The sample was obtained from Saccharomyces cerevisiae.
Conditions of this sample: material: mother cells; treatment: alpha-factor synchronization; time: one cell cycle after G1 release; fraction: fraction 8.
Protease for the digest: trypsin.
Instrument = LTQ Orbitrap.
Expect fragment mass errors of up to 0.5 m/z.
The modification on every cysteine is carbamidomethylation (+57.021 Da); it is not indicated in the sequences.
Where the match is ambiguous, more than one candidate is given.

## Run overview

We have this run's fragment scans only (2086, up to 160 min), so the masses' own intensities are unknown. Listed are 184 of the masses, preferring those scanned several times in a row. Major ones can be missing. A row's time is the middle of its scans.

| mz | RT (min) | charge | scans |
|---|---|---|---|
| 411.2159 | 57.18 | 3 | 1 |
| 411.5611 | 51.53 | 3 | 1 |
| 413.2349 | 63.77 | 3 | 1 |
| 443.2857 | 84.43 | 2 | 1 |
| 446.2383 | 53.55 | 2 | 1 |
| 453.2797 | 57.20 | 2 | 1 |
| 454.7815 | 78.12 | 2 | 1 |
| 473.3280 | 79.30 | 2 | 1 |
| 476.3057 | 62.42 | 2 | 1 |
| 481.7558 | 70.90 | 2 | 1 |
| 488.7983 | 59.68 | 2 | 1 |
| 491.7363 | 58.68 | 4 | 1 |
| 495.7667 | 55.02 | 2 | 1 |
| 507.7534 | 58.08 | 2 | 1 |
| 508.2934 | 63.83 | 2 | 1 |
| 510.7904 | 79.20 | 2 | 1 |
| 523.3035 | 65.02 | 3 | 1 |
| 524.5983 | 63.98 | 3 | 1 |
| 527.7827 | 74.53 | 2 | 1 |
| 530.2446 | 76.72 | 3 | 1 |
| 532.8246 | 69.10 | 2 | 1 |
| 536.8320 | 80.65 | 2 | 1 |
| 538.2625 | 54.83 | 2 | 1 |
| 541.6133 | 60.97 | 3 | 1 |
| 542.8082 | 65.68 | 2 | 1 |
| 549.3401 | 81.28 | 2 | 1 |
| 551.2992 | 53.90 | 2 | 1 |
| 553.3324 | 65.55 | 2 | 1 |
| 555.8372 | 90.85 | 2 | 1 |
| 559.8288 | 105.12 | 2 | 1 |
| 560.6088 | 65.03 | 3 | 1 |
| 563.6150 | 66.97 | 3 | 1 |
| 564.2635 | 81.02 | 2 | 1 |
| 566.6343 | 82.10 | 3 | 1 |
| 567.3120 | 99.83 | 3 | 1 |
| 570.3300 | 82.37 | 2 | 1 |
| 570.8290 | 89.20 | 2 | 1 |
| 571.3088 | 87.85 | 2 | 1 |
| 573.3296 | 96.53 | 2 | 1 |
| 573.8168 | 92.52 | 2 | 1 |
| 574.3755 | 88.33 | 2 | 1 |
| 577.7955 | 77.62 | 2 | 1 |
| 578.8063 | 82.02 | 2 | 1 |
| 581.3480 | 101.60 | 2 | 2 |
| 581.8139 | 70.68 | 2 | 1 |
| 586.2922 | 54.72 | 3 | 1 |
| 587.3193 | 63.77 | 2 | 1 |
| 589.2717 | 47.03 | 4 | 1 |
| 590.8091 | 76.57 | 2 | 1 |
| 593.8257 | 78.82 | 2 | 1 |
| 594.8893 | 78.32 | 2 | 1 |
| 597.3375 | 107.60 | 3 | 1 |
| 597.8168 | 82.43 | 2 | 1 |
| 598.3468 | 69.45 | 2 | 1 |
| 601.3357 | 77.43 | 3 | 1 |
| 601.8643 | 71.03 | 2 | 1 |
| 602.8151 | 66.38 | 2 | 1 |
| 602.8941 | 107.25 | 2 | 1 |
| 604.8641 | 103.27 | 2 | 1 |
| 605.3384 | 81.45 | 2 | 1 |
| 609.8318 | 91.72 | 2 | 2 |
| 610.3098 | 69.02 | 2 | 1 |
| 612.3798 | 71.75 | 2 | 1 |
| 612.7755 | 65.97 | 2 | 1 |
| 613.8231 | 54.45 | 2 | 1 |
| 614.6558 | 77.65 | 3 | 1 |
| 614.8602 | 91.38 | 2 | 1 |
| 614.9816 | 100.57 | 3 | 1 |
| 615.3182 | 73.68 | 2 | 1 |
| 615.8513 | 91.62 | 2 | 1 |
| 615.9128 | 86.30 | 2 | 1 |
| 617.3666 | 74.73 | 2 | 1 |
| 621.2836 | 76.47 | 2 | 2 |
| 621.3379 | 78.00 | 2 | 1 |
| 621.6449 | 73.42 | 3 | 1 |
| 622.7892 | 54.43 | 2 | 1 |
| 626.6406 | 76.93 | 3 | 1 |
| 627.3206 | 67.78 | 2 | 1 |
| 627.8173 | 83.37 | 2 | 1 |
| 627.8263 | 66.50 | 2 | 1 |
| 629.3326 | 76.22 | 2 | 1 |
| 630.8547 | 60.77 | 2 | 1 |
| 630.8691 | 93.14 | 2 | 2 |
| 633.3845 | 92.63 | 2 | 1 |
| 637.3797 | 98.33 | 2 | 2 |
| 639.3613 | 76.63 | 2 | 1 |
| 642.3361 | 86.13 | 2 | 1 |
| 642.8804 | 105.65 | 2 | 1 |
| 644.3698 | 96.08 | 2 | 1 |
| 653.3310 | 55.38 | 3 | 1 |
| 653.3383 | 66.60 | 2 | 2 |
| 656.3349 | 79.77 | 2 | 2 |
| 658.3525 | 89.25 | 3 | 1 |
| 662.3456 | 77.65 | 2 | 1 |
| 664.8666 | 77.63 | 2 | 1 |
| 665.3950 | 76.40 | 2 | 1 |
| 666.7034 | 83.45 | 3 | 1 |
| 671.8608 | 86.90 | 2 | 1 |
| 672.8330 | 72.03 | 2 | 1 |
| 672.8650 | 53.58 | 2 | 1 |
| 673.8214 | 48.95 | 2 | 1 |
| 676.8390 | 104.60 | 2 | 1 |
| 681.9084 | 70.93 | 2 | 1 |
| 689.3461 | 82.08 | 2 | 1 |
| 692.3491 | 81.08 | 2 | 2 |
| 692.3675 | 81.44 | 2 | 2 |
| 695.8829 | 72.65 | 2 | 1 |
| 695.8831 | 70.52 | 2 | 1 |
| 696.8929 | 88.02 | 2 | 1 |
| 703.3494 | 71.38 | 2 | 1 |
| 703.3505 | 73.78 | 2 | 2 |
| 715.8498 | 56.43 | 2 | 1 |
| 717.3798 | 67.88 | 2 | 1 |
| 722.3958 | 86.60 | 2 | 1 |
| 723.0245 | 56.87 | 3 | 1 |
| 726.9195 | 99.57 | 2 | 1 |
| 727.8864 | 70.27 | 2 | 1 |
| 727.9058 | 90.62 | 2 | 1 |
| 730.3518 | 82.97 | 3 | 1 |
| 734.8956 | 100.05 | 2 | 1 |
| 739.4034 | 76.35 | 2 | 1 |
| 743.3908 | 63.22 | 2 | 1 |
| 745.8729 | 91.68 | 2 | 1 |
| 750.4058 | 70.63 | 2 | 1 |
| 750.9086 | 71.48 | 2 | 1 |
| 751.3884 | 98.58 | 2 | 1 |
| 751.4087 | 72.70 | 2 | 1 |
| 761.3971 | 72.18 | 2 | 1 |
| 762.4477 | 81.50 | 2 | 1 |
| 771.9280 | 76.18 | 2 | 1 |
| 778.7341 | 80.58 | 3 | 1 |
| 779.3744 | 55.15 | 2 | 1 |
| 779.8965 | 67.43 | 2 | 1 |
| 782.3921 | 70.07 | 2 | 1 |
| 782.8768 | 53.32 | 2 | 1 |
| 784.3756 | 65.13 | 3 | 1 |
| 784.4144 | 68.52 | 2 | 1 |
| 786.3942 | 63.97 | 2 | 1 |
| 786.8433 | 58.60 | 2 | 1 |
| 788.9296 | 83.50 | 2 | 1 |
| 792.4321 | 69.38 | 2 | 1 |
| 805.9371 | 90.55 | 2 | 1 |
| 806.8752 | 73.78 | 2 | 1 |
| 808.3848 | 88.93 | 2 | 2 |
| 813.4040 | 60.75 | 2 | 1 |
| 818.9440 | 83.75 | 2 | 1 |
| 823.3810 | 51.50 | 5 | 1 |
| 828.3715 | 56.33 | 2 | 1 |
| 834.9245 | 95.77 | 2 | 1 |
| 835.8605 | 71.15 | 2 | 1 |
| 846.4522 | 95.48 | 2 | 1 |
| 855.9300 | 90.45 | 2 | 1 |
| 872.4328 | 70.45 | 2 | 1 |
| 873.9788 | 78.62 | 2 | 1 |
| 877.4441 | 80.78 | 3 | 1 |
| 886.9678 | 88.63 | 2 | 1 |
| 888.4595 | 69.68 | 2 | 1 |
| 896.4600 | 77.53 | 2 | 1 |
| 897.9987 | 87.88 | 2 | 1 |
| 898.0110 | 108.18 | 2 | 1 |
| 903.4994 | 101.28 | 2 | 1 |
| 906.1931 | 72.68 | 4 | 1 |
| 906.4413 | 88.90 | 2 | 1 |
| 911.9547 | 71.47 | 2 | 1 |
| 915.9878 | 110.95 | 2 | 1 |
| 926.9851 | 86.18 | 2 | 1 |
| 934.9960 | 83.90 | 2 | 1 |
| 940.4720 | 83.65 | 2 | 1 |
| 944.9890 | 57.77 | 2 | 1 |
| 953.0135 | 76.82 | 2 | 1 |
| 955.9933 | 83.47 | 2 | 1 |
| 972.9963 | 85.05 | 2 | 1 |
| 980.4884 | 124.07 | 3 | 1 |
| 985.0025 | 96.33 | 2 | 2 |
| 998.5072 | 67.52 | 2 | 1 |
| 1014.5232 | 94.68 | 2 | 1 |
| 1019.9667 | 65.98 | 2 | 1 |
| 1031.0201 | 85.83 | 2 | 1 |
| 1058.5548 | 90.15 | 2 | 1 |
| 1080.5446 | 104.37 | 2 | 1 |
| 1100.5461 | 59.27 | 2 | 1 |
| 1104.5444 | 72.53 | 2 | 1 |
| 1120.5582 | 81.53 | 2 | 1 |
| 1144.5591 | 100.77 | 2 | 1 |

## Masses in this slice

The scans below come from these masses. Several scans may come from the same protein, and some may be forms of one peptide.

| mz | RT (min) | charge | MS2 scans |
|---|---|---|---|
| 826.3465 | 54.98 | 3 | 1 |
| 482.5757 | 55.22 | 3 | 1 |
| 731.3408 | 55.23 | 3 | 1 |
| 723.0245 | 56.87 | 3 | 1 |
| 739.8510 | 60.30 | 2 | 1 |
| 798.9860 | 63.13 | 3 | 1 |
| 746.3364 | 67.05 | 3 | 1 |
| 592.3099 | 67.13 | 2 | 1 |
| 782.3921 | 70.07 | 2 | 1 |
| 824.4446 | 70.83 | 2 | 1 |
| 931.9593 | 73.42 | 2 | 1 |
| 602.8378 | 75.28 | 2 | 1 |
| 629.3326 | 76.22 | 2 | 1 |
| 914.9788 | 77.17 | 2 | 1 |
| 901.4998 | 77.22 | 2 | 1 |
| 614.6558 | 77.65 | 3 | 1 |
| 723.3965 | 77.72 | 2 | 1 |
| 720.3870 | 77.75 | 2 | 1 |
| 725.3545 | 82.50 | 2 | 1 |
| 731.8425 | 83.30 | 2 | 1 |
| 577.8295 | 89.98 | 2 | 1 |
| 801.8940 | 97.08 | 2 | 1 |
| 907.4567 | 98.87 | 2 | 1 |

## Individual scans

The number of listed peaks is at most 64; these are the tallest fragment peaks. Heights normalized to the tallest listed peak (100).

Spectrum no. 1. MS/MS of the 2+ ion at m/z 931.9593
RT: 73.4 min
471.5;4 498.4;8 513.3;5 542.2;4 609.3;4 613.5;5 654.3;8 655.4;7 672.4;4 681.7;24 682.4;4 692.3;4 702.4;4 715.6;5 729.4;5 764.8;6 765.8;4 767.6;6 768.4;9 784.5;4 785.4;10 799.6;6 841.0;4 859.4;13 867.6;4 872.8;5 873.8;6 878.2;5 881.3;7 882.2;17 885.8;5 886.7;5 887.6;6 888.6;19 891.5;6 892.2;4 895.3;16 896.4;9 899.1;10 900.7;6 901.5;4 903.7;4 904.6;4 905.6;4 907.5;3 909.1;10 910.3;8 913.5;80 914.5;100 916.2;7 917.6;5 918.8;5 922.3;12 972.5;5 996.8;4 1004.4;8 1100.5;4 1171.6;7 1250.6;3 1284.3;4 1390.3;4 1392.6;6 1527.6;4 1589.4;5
Best hit: VHVENLAQLMDDSHVR (90%)
Assigned peaks:
498.4	y_4
613.5	y_5
692.3	b_6
859.4	y_7
891.5	b_8
972.5	y_8
1100.5	y_9
1171.6	y_10
1250.6	b_11

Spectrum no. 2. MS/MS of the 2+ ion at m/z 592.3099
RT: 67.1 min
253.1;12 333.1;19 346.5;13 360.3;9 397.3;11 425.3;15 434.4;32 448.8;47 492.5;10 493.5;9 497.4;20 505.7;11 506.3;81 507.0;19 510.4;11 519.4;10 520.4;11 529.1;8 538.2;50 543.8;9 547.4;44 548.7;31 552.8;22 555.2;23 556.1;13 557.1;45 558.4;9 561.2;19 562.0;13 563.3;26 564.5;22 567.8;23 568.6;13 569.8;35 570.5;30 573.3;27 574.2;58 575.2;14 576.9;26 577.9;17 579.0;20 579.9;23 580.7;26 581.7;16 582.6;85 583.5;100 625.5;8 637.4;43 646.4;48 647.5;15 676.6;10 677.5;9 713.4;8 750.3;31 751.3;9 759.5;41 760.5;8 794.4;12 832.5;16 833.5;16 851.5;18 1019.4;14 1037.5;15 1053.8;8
Best hit: GDDHLVITWK (99%)
Assigned peaks:
333.1	y_2
397.3	a_4
425.3	b_4
434.4	y_3
448.8	y_7^2
506.3	y_8^2
538.2	b_5
547.4	y_4
583.5	prec-H2O^2
637.4	b_6
646.4	y_5
647.5	y_5+i
750.3	b_7
751.3	b_7+i
759.5	y_6
760.5	y_6+i
833.5	b_8-H2O
851.5	b_8
1037.5	b_9

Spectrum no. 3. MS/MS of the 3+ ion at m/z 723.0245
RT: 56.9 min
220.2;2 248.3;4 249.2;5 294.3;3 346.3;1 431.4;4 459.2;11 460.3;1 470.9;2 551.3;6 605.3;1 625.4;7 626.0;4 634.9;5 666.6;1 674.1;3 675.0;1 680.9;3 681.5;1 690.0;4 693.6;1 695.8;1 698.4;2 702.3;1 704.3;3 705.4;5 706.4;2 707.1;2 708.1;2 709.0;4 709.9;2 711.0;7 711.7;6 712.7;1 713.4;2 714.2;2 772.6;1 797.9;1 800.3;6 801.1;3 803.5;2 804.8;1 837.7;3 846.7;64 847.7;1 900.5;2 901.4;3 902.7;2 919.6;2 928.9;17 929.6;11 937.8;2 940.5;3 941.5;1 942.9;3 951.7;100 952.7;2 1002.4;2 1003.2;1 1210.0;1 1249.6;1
Best hit: QHPLPSEEPLVHHDAGEFK (99%)
Assigned peaks:
248.3	b_2-H2O
249.2	b_2-NH3
294.3	y_2
459.2	b_4-NH3
460.3	b_4-NH3+i
470.9	y_8^2
551.3	y_5
634.9	y_17^3
690.0	y_12^2
803.5	y_7
846.7	y_15^2
901.4	b_8-NH3
928.9	b_17-H2O^2 or b_17-NH3^2
940.5	y_8
941.5	y_8+i
951.7	y_17^2

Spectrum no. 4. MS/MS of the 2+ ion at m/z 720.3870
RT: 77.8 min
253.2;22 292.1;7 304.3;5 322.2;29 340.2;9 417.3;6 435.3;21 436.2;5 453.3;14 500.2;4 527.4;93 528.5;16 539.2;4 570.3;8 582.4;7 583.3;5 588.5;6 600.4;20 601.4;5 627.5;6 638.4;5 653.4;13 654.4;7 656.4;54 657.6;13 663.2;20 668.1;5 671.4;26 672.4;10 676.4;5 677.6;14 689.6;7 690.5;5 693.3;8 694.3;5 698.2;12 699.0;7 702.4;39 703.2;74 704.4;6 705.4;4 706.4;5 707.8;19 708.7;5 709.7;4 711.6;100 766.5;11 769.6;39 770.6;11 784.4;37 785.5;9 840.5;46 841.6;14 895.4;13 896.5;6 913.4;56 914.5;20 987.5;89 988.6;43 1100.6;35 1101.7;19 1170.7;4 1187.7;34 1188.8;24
Best hit: DHSIFALEPGVVR (99%)
Assigned peaks:
253.2	b_2
322.2	b_3-H2O
340.2	b_3
435.3	b_4-H2O
453.3	b_4
527.4	y_5
528.5	y_5+i
582.4	b_5-H2O
600.4	b_5
601.4	b_5+i
638.4	y_6-H2O
653.4	b_6-H2O
654.4	b_6-H2O+i
656.4	y_6
663.2	y_12^2
671.4	b_6
672.4	b_6+i
711.6	prec-H2O^2
766.5	b_7-H2O
769.6	y_7
770.6	y_7+i
784.4	b_7
785.5	b_7+i
840.5	y_8
841.6	y_8+i
895.4	b_8-H2O
913.4	b_8
914.5	b_8+i
987.5	y_9
988.6	y_9+i
1100.6	y_10
1101.7	y_10+i
1170.7	y_11-NH3
1187.7	y_11
1188.8	y_11+i

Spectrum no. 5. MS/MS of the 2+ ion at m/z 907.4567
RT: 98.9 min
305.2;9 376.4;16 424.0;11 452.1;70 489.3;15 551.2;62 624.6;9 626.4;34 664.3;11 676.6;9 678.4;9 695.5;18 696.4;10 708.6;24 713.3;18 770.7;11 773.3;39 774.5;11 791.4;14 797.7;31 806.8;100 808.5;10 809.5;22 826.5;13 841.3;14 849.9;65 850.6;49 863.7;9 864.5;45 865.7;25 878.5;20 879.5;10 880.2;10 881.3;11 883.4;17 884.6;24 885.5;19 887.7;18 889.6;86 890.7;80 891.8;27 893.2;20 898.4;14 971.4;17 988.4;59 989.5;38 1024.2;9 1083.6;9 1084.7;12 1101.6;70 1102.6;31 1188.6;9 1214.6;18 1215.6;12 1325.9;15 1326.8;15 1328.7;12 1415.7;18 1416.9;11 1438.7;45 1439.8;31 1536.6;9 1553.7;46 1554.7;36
Best hit: DSPVSNILSQFHIDNK (99%)
Assigned peaks:
489.3	y_4
551.2	y_9^2
626.4	y_5
708.6	y_12^2
713.3	b_7
773.3	y_6
774.5	y_6+i
806.8	y_14^2
826.5	b_8
849.9	y_15^2
883.4	y_7-H2O
898.4	prec-H2O^2
988.4	y_8
989.5	y_8+i
1101.6	y_9
1102.6	y_9+i
1188.6	b_11
1214.6	y_10
1215.6	y_10+i
1328.7	y_11
1415.7	y_12
1416.9	y_12+i
1438.7	b_13
1439.8	b_13+i
1553.7	b_14
1554.7	b_14+i

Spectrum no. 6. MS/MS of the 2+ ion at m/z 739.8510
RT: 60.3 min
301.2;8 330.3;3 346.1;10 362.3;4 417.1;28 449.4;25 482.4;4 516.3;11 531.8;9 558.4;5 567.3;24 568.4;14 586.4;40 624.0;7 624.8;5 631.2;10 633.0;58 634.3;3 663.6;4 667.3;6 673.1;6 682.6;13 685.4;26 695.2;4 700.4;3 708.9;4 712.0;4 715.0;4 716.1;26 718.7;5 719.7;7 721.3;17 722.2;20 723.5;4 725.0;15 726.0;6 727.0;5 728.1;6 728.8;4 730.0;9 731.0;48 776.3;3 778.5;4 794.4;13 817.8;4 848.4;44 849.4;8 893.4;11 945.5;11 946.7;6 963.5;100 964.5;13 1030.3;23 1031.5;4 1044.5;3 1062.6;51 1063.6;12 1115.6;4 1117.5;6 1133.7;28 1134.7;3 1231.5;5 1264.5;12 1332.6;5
Best hit: DVMAVDYVHSNTK (99%)
Assigned peaks:
346.1	b_3
362.3	y_3
417.1	b_4
449.4	y_4
482.4	y_8^2
516.3	b_5
531.8	y_9^2
567.3	y_10^2
586.4	y_5
631.2	b_6
633.0	y_11^2
667.3	y_6-H2O
682.6	y_12^2
685.4	y_6
731.0	prec-H2O^2
776.3	b_7-H2O
794.4	b_7
848.4	y_7
849.4	y_7+i
893.4	b_8
945.5	y_8-H2O
946.7	y_8-H2O+i
963.5	y_8
964.5	y_8+i
1030.3	b_9
1031.5	b_9+i
1044.5	y_9-H2O
1062.6	y_9
1063.6	y_9+i
1115.6	y_10-H2O
1117.5	b_10
1133.7	y_10
1134.7	y_10+i
1231.5	b_11
1264.5	y_11
1332.6	b_12

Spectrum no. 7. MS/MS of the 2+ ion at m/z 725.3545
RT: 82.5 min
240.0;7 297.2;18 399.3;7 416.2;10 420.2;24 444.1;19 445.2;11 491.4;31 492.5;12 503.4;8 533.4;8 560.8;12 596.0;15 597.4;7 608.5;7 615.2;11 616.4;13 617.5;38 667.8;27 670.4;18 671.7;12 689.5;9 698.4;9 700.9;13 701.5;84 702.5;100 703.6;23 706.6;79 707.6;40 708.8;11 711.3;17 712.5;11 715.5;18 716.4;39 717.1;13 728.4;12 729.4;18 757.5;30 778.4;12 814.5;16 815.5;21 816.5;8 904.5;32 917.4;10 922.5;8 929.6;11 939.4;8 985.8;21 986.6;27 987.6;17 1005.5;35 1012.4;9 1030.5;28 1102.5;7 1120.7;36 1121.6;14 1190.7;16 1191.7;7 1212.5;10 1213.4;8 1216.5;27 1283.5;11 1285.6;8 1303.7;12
Best hit: DTIDTFSHIWSK (99%)
Assigned peaks:
420.2	y_3
445.2	b_4
503.4	y_8^2
533.4	y_4
560.8	y_9^2
617.5	y_10^2
667.8	y_11^2
670.4	y_5
716.4	prec-H2O^2
757.5	y_6
904.5	y_7
917.4	b_8
1005.5	y_8
1012.4	b_9-H2O
1030.5	b_9
1102.5	y_9-H2O
1120.7	y_9
1121.6	y_9+i
1216.5	b_10
1285.6	b_11-H2O
1303.7	b_11

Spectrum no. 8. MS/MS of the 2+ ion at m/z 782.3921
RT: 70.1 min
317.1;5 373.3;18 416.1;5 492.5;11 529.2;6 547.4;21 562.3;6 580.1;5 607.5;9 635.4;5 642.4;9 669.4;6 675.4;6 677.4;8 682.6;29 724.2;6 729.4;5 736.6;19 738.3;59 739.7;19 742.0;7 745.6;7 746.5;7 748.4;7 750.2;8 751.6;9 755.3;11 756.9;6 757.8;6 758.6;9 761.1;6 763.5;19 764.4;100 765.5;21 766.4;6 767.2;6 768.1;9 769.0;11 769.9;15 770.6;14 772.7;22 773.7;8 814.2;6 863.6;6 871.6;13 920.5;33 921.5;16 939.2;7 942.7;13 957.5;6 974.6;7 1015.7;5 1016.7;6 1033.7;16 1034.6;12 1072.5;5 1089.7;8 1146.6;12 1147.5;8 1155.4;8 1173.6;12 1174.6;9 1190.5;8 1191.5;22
Best hit: NTASTFATYDLPTR[Label:13C(6)] (90%)
Assigned peaks:
492.5	y_4
607.5	y_5
675.4	b_7-H2O
770.6	y_6
871.6	y_7
942.7	y_8
957.5	b_9
1072.5	b_10
1089.7	y_9
1190.5	y_10

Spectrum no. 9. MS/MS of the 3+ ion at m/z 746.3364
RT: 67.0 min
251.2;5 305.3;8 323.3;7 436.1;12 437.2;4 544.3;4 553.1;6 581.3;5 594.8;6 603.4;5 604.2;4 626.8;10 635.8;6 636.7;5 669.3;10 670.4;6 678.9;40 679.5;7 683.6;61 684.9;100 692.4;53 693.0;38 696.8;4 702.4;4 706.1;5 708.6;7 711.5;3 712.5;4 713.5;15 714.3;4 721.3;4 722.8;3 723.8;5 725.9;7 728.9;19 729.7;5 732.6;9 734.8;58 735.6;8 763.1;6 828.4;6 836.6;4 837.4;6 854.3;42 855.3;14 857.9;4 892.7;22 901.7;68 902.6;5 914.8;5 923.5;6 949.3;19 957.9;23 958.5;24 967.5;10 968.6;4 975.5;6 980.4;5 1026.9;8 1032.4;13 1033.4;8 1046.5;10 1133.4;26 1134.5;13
Best hit: NAHISSEDIHTGFDSSFMNK (99%)
Assigned peaks:
323.3	b_3
436.1	b_4
437.2	b_4+i
603.4	b_11^2
626.8	y_11-H2O^2
635.8	y_11^2
684.9	y_18^3
692.4	y_12^2
713.5	y_6
714.3	y_6+i
721.3	b_7-H2O
763.1	b_14^2
828.4	y_7
837.4	b_8-NH3
854.3	b_8
855.3	b_8+i
857.9	y_15^2
901.7	y_16^2
923.5	b_17^2
957.9	y_17^2
967.5	b_9
968.6	b_9+i
975.5	y_8
1026.9	y_18^2
1032.4	y_9
1033.4	y_9+i
1133.4	y_10
1134.5	y_10+i

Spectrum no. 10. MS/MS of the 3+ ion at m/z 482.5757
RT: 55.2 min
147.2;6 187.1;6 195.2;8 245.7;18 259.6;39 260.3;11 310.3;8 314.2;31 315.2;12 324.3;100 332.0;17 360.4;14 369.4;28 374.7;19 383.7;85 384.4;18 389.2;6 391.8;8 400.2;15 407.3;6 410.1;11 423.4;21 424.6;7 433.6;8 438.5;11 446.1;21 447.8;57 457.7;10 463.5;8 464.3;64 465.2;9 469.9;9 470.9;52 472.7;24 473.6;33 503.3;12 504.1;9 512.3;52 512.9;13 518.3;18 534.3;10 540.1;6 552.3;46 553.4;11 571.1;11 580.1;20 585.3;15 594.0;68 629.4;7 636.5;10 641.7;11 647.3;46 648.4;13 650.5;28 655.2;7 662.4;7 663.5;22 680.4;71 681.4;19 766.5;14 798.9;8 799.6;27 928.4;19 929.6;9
Best hit: HGHGEELQEYIK[Label:13C(6)] (95%)
Assigned peaks:
195.2	b_2 or b_4^2
259.6	b_5^2
314.2	b_3-H2O
324.3	b_6^2
332.0	b_3
389.2	b_4
400.2	y_6^2
518.3	b_5
629.4	b_6-H2O
647.3	b_6 or b_11^2
655.2	y_11^2
799.6	y_6
928.4	y_7

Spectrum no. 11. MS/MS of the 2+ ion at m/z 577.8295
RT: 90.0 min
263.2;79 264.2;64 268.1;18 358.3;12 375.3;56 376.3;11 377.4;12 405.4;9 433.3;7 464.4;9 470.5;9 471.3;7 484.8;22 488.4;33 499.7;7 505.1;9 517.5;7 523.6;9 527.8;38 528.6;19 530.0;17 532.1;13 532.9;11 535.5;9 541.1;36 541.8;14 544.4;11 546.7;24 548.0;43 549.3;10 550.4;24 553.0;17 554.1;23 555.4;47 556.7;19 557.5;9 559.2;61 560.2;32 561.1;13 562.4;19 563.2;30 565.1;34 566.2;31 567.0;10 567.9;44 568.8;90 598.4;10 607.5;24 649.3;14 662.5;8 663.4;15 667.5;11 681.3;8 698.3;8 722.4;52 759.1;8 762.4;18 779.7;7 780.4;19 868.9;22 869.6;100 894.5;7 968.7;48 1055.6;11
Best hit: VSVFDLINNK[Label:13C(6)] (99%)
Assigned peaks:
268.1	b_3-H2O
405.4	a_4
433.3	b_4
484.8	y_8^2
568.8	prec-H2O^2
607.5	y_5
722.4	y_6
869.6	y_7
968.7	y_8
1055.6	y_9

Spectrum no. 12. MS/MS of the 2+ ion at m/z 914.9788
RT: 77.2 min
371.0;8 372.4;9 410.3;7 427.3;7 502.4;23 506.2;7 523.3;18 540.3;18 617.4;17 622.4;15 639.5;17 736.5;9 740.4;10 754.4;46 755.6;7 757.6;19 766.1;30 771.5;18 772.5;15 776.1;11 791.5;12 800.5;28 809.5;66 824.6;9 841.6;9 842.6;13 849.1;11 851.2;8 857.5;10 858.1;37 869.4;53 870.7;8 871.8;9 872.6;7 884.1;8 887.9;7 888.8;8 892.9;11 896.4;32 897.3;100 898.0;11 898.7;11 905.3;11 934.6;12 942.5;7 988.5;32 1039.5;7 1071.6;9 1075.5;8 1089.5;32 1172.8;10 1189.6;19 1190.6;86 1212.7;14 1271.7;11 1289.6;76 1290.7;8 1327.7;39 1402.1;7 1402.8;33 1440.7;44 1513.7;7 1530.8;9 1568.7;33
Best hit: NPSQIVTTLDHDIQNK[Label:13C(6)] (99%)
Assigned peaks:
410.3	b_4-NH3
427.3	b_4
523.3	b_5-NH3
540.3	b_5
622.4	b_6-NH3
639.5	b_6
740.4	b_7
766.1	y_13^2
800.5	y_14-H2O^2
809.5	y_14^2
841.6	b_8
849.1	y_15-H2O^2
857.5	y_7-H2O
858.1	y_15^2
988.5	y_8
1071.6	y_9-H2O
1089.5	y_9
1189.6	b_11-NH3
1190.6	y_10
1271.7	y_11-H2O
1289.6	y_11
1290.7	y_11+i
1402.8	y_12
1513.7	y_13-NH3
1530.8	y_13

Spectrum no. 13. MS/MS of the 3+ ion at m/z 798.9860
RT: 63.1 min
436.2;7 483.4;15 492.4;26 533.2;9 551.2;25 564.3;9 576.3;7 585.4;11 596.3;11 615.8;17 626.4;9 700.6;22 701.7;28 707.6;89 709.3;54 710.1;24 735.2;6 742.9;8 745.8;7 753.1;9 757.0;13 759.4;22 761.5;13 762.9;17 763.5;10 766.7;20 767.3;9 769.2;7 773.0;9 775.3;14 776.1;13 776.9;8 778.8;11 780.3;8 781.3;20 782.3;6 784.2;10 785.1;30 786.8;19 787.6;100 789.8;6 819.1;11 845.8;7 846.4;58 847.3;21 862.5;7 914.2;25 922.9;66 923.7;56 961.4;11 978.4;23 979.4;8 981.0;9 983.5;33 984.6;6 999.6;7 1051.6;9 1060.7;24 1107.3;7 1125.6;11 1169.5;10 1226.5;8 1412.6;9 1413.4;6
Best hit: CDCDPSKDFTWHSYSCTTK (99%)
Assigned peaks:
436.2	b_3
533.2	b_4-H2O
551.2	b_4
576.3	y_9-H2O^2
585.4	y_9^2
596.3	y_5
615.8	y_15^3
700.6	y_11-H2O^2
707.6	y_17^3
709.3	y_11^2
735.2	b_6
745.8	y_18^3
759.4	y_6
775.3	b_12^2
819.1	b_13^2
846.4	y_7
847.3	y_7+i
922.9	y_15^2
961.4	b_8-NH3
978.4	b_8
979.4	b_8+i
983.5	y_8
984.6	y_8+i
1051.6	y_17-H2O^2
1060.7	y_17^2
1169.5	y_9
1226.5	b_10
1412.6	b_11
1413.4	b_11+i

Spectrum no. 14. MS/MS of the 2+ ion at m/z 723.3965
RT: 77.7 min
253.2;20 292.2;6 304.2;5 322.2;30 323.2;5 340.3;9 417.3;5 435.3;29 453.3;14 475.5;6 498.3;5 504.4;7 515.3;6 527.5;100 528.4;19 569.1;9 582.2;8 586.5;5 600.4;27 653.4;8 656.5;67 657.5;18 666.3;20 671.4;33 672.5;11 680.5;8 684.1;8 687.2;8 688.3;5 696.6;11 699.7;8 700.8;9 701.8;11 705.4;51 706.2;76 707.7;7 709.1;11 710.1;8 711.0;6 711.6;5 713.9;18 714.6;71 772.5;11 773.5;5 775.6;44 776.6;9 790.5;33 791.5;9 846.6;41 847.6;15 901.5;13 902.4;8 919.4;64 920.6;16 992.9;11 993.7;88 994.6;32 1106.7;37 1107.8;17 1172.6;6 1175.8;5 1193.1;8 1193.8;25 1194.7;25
Compared with scan 4, this peptide measures about 6.02 Da heavier. The peaks in common include that scan's b_2, b_4, b_5 and b_6. Shifted by that mass: scan 4's y_7 to 775.6, y_8 to 846.6, y_9 to 993.7, y_10 to 1106.7, y_11 to 1193.8.
Best hit: DHSIFALEPGVVR[Label:13C(6)] (99%)
Assigned peaks:
253.2	b_2
322.2	b_3-H2O
435.3	b_4-H2O
453.3	b_4
515.3	y_5-H2O
582.2	b_5-H2O
600.4	b_5
653.4	b_6-H2O
671.4	b_6
672.5	b_6+i
714.6	prec-H2O^2
775.6	y_7
776.6	y_7+i
846.6	y_8
847.6	y_8+i
993.7	y_9
994.6	y_9+i
1106.7	y_10
1107.8	y_10+i
1175.8	y_11-H2O
1193.8	y_11

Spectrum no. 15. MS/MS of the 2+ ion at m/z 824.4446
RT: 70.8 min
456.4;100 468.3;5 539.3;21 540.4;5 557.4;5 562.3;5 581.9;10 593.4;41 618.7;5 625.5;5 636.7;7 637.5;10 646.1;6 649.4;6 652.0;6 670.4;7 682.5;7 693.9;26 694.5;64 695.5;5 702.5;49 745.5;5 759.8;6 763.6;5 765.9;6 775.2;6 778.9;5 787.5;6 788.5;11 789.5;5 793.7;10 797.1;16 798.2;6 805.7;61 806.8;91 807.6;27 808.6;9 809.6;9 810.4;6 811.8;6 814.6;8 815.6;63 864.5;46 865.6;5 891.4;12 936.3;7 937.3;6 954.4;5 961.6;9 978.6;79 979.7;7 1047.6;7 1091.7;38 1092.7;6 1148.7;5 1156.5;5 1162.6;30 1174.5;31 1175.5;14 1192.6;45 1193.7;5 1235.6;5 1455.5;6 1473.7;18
Best hit: EDLQALNGITHPAIR (99%)
Assigned peaks:
456.4	y_4
468.3	b_4-H2O
539.3	b_5-H2O
557.4	b_5
581.9	y_11^2
593.4	y_5
670.4	b_6
694.5	y_6
695.5	y_6+i
702.5	y_13^2
815.6	prec-H2O^2
864.5	y_8
865.6	y_8+i
954.4	b_9
961.6	y_9-NH3
978.6	y_9
979.7	y_9+i
1091.7	y_10
1092.7	y_10+i
1162.6	y_11
1174.5	b_11-H2O
1175.5	b_11-H2O+i
1192.6	b_11
1193.7	b_11+i
1473.7	b_14

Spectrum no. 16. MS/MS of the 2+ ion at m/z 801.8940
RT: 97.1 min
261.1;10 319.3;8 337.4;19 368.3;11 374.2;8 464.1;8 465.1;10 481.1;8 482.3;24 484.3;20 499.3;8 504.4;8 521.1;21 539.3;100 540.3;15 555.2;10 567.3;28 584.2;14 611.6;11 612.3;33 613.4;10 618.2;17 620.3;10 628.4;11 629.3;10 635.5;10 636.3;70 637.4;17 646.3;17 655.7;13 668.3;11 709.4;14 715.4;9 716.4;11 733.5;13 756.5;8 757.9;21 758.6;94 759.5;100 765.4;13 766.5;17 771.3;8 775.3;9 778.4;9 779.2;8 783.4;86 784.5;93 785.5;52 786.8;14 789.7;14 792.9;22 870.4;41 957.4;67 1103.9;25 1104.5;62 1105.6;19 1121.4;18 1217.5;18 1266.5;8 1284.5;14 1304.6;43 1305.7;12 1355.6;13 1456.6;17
Best hit: NALSLFSSDWYATK (99%)
Assigned peaks:
319.3	y_3
368.3	b_4-H2O
464.1	y_4-H2O
482.3	y_4 or b_5-NH3
499.3	b_5
646.3	b_6
668.3	y_5
709.4	y_12^2
715.4	b_7-H2O
716.4	b_7-NH3
733.5	b_7
765.4	y_6-H2O
783.4	y_6
792.9	prec-H2O^2
870.4	y_7
957.4	y_8
1104.5	y_9
1105.6	y_9+i
1121.4	b_10
1217.5	y_10
1266.5	b_11-H2O
1284.5	b_11
1304.6	y_11
1305.7	y_11+i
1355.6	b_12
1456.6	b_13

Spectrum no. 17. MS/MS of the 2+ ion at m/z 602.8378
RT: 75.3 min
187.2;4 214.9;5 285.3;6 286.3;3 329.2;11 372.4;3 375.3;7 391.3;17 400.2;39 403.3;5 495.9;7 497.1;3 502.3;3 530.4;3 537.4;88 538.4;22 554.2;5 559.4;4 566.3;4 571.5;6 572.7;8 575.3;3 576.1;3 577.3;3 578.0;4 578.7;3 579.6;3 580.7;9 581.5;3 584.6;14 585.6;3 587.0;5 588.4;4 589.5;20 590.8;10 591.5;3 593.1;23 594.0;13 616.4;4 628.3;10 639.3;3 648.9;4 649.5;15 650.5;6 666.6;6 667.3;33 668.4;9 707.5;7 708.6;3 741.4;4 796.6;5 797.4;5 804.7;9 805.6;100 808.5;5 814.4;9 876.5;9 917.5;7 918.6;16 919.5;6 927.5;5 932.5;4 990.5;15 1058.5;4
Best hit: DVNAPLPTPFK[Label:13C(6)] (99%)
Assigned peaks:
187.2	a_2
329.2	b_3
400.2	b_4
495.9	y_9^2
497.1	b_5
707.5	b_7
805.6	y_7
808.5	b_8
876.5	y_8
990.5	y_9

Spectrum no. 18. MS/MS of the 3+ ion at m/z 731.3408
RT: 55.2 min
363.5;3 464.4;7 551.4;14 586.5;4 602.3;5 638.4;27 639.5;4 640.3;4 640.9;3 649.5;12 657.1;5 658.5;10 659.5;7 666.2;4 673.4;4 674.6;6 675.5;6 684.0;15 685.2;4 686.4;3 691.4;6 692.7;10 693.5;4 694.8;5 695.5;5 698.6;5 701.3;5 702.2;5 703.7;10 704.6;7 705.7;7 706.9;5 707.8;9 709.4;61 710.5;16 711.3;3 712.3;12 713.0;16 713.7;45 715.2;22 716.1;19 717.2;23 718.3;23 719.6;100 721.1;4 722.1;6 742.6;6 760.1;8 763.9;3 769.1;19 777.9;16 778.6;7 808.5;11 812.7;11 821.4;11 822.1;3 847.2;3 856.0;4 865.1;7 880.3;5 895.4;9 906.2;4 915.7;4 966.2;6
Best hit: SDSGVHSPITDNSSVASSTTSR (90%)
Assigned peaks:
464.4	y_4
551.4	y_5
638.4	y_6
639.5	y_6+i
649.5	b_13^2
684.0	b_14-H2O^2
709.4	y_7
710.5	y_7+i
713.7	y_14^2
769.1	b_16-H2O^2
777.9	b_16^2
808.5	y_8
812.7	b_17-H2O^2
821.4	b_17^2
895.4	y_9

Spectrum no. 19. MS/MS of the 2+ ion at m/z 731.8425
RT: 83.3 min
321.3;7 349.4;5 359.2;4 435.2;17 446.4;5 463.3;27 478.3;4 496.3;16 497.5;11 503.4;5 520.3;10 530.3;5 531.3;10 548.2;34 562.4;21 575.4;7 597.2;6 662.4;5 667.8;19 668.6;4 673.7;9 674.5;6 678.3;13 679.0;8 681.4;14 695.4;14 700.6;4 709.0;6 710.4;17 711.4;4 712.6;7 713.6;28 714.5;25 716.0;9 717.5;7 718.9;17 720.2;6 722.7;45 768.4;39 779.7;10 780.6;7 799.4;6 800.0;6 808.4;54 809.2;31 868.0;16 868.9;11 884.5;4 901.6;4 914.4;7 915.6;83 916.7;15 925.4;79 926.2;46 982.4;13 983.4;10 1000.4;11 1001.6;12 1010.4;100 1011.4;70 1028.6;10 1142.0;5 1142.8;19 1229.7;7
Best hit: CCNIFSLVNDSK[Label:13C(6)] (70%)
Assigned peaks:
321.3	b_2
435.2	b_3
520.3	a_4
530.3	b_4-H2O
531.3	b_4-NH3
548.2	b_4
678.3	b_5-NH3
681.4	y_6
695.4	b_5
722.7	prec-H2O^2
768.4	y_7
915.6	y_8
916.7	y_8+i
1028.6	y_9
1142.8	y_10

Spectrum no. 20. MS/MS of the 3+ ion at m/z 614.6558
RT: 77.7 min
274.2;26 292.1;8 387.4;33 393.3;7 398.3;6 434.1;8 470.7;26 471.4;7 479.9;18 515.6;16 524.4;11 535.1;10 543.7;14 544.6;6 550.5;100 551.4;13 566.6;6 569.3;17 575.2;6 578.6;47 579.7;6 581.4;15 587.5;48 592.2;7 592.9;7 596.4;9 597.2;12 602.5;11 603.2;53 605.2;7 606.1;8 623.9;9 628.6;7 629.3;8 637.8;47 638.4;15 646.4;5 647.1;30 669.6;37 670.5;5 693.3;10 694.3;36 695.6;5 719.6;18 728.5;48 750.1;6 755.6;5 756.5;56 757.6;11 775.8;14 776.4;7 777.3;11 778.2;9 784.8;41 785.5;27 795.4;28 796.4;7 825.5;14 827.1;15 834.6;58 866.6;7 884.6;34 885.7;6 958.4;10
Best hit: NHDDVITYQSLYIVR[Label:13C(6)] (99%)
Assigned peaks:
393.3	y_3
398.3	b_7^2
470.7	b_8-H2O^2
479.9	b_8^2
524.4	y_8^2
543.7	b_9^2
581.4	b_5
587.5	b_10^2
669.6	y_5
670.5	y_5+i
694.3	b_6
756.5	y_6
757.6	y_6+i
795.4	b_7
796.4	b_7+i
866.6	y_7-H2O
884.6	y_7
885.7	y_7+i
958.4	b_8

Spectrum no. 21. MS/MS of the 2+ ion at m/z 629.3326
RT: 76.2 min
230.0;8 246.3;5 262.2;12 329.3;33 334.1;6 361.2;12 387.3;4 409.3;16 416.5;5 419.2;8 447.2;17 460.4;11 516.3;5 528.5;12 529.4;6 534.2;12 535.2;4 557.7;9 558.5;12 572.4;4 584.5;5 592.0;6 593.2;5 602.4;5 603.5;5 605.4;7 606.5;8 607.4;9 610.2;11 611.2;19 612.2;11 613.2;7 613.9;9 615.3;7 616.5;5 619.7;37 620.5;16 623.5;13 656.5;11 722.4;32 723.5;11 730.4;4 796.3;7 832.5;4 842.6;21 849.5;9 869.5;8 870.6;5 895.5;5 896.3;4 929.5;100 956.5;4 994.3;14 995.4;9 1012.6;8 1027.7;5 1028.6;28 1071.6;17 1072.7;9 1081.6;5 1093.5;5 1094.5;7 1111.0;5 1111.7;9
Best hit: NDVSWQLYVK[Label:13C(6)] (99%)
Assigned peaks:
230.0	b_2
329.3	b_3
528.5	y_4
529.4	y_4+i
572.4	y_9^2
584.5	b_5-H2O
602.4	b_5
656.5	y_5
730.4	b_6
842.6	y_6
929.5	y_7
1028.6	y_8

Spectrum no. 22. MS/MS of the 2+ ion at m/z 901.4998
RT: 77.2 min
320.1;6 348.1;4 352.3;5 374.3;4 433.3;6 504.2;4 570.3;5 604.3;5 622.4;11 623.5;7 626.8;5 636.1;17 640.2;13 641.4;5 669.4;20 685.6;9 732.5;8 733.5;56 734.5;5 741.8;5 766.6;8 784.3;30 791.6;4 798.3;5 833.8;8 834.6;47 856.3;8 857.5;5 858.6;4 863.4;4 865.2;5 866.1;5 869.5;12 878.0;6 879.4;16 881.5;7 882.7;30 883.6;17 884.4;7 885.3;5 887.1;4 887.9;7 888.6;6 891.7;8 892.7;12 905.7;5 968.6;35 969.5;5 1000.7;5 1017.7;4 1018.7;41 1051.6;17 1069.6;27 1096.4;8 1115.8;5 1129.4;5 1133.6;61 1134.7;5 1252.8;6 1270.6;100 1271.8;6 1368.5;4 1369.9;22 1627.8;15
Best hit: YGVIVHDIATPNLIDR[Label:13C(6)] (99%)
Assigned peaks:
320.1	b_3
433.3	b_4
636.1	y_11^2
669.4	b_6
685.6	y_12^2
733.5	y_6
734.5	y_6+i
766.6	b_7-H2O
784.3	b_7
791.6	y_14^2
834.6	y_7
869.5	a_8
879.4	b_8-H2O
888.6	y_8-NH3
892.7	prec-H2O^2
905.7	y_8
968.6	b_9
969.5	b_9+i
1000.7	y_9-H2O
1018.7	y_9
1051.6	b_10-H2O
1069.6	b_10
1133.6	y_10
1134.7	y_10+i
1270.6	y_11
1271.8	y_11+i
1369.9	y_12

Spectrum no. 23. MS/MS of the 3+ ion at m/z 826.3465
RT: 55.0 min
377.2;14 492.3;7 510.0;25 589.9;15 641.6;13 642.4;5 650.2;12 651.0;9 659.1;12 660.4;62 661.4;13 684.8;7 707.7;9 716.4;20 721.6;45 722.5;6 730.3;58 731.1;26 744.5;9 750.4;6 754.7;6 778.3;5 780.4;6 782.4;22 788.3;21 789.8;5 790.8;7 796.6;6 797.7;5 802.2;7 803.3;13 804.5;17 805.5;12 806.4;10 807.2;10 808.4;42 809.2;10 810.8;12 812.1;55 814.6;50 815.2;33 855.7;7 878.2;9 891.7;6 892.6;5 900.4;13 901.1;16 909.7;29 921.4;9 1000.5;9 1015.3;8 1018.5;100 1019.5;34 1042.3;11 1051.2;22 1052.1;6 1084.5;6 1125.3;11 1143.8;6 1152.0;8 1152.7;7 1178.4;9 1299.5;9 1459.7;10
Best hit: DIGYHHTPYTNCPTCPADSDR (99%)
Assigned peaks:
377.2	y_3
492.3	y_4
510.0	y_9^2
589.9	y_10^2
641.6	b_11-H2O^2
650.2	b_11^2
660.4	y_6
661.4	y_6+i
721.6	b_12-H2O^2
730.3	b_12^2 or b_19^3
750.4	y_19^3
788.3	y_20^3
878.2	y_15^2
900.4	b_15-H2O^2
909.7	b_15^2
921.4	y_8 or b_8
1000.5	y_9-H2O
1015.3	y_17^2
1018.5	y_9
1019.5	y_9+i
1051.2	b_18^2
1084.5	b_9
1125.3	y_19^2
1152.0	b_20^2
1178.4	y_10
1299.5	b_11
1459.7	b_12

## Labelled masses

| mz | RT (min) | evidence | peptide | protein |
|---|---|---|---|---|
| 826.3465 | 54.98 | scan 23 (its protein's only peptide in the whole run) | DIGYHHTPYTNCPTCPADSDR | KTR4 (rests on one peptide) |
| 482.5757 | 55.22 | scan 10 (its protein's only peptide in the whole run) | HGHGEELQEYIK[Label:13C(6)] | GRX6 (rests on one peptide) |
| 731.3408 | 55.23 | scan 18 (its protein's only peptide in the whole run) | SDSGVHSPITDNSSVASSTTSR | REG1 (rests on one peptide) |
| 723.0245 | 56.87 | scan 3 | QHPLPSEEPLVHHDAGEFK | PRP43 |
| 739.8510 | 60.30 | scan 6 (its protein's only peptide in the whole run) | DVMAVDYVHSNTK | YGR117C (rests on one peptide) |
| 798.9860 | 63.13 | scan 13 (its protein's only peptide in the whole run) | CDCDPSKDFTWHSYSCTTK | KTR1 (rests on one peptide) |
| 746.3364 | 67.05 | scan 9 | NAHISSEDIHTGFDSSFMNK | CDC37 |
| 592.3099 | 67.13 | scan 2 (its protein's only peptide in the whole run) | GDDHLVITWK | SPT6 (rests on one peptide) |
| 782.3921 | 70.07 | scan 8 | NTASTFATYDLPTR[Label:13C(6)] | WSC2 |
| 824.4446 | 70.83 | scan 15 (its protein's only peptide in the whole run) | EDLQALNGITHPAIR | CAB5 (rests on one peptide) |
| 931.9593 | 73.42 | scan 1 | VHVENLAQLMDDSHVR | SRP101 |
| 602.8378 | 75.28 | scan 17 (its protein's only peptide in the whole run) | DVNAPLPTPFK[Label:13C(6)] | RPN2 (rests on one peptide) |
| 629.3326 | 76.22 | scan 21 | NDVSWQLYVK[Label:13C(6)] | GLT1 |
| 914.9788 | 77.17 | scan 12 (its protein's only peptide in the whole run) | NPSQIVTTLDHDIQNK[Label:13C(6)] | LYS4 (rests on one peptide) |
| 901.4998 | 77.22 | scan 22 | YGVIVHDIATPNLIDR[Label:13C(6)] | PSA1 |
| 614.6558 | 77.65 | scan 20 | NHDDVITYQSLYIVR[Label:13C(6)] | SEC24 |
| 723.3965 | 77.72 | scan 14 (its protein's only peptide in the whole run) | DHSIFALEPGVVR[Label:13C(6)] | MRP7 (rests on one peptide) |
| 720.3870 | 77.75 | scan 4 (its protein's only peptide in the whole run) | DHSIFALEPGVVR | MRP7 (rests on one peptide) |
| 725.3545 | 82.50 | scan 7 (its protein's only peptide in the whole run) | DTIDTFSHIWSK | UTP20 (rests on one peptide) |
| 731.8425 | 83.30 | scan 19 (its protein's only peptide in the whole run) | CCNIFSLVNDSK[Label:13C(6)] (uncertain) | YLR108C, if the peptide is right (rests on one peptide) |
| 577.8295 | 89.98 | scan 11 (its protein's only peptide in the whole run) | VSVFDLINNK[Label:13C(6)] | PWP2 (rests on one peptide) |
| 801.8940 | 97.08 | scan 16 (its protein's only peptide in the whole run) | NALSLFSSDWYATK | YOR238W (rests on one peptide) |
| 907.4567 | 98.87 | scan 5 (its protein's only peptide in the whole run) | DSPVSNILSQFHIDNK | UTR4 (rests on one peptide) |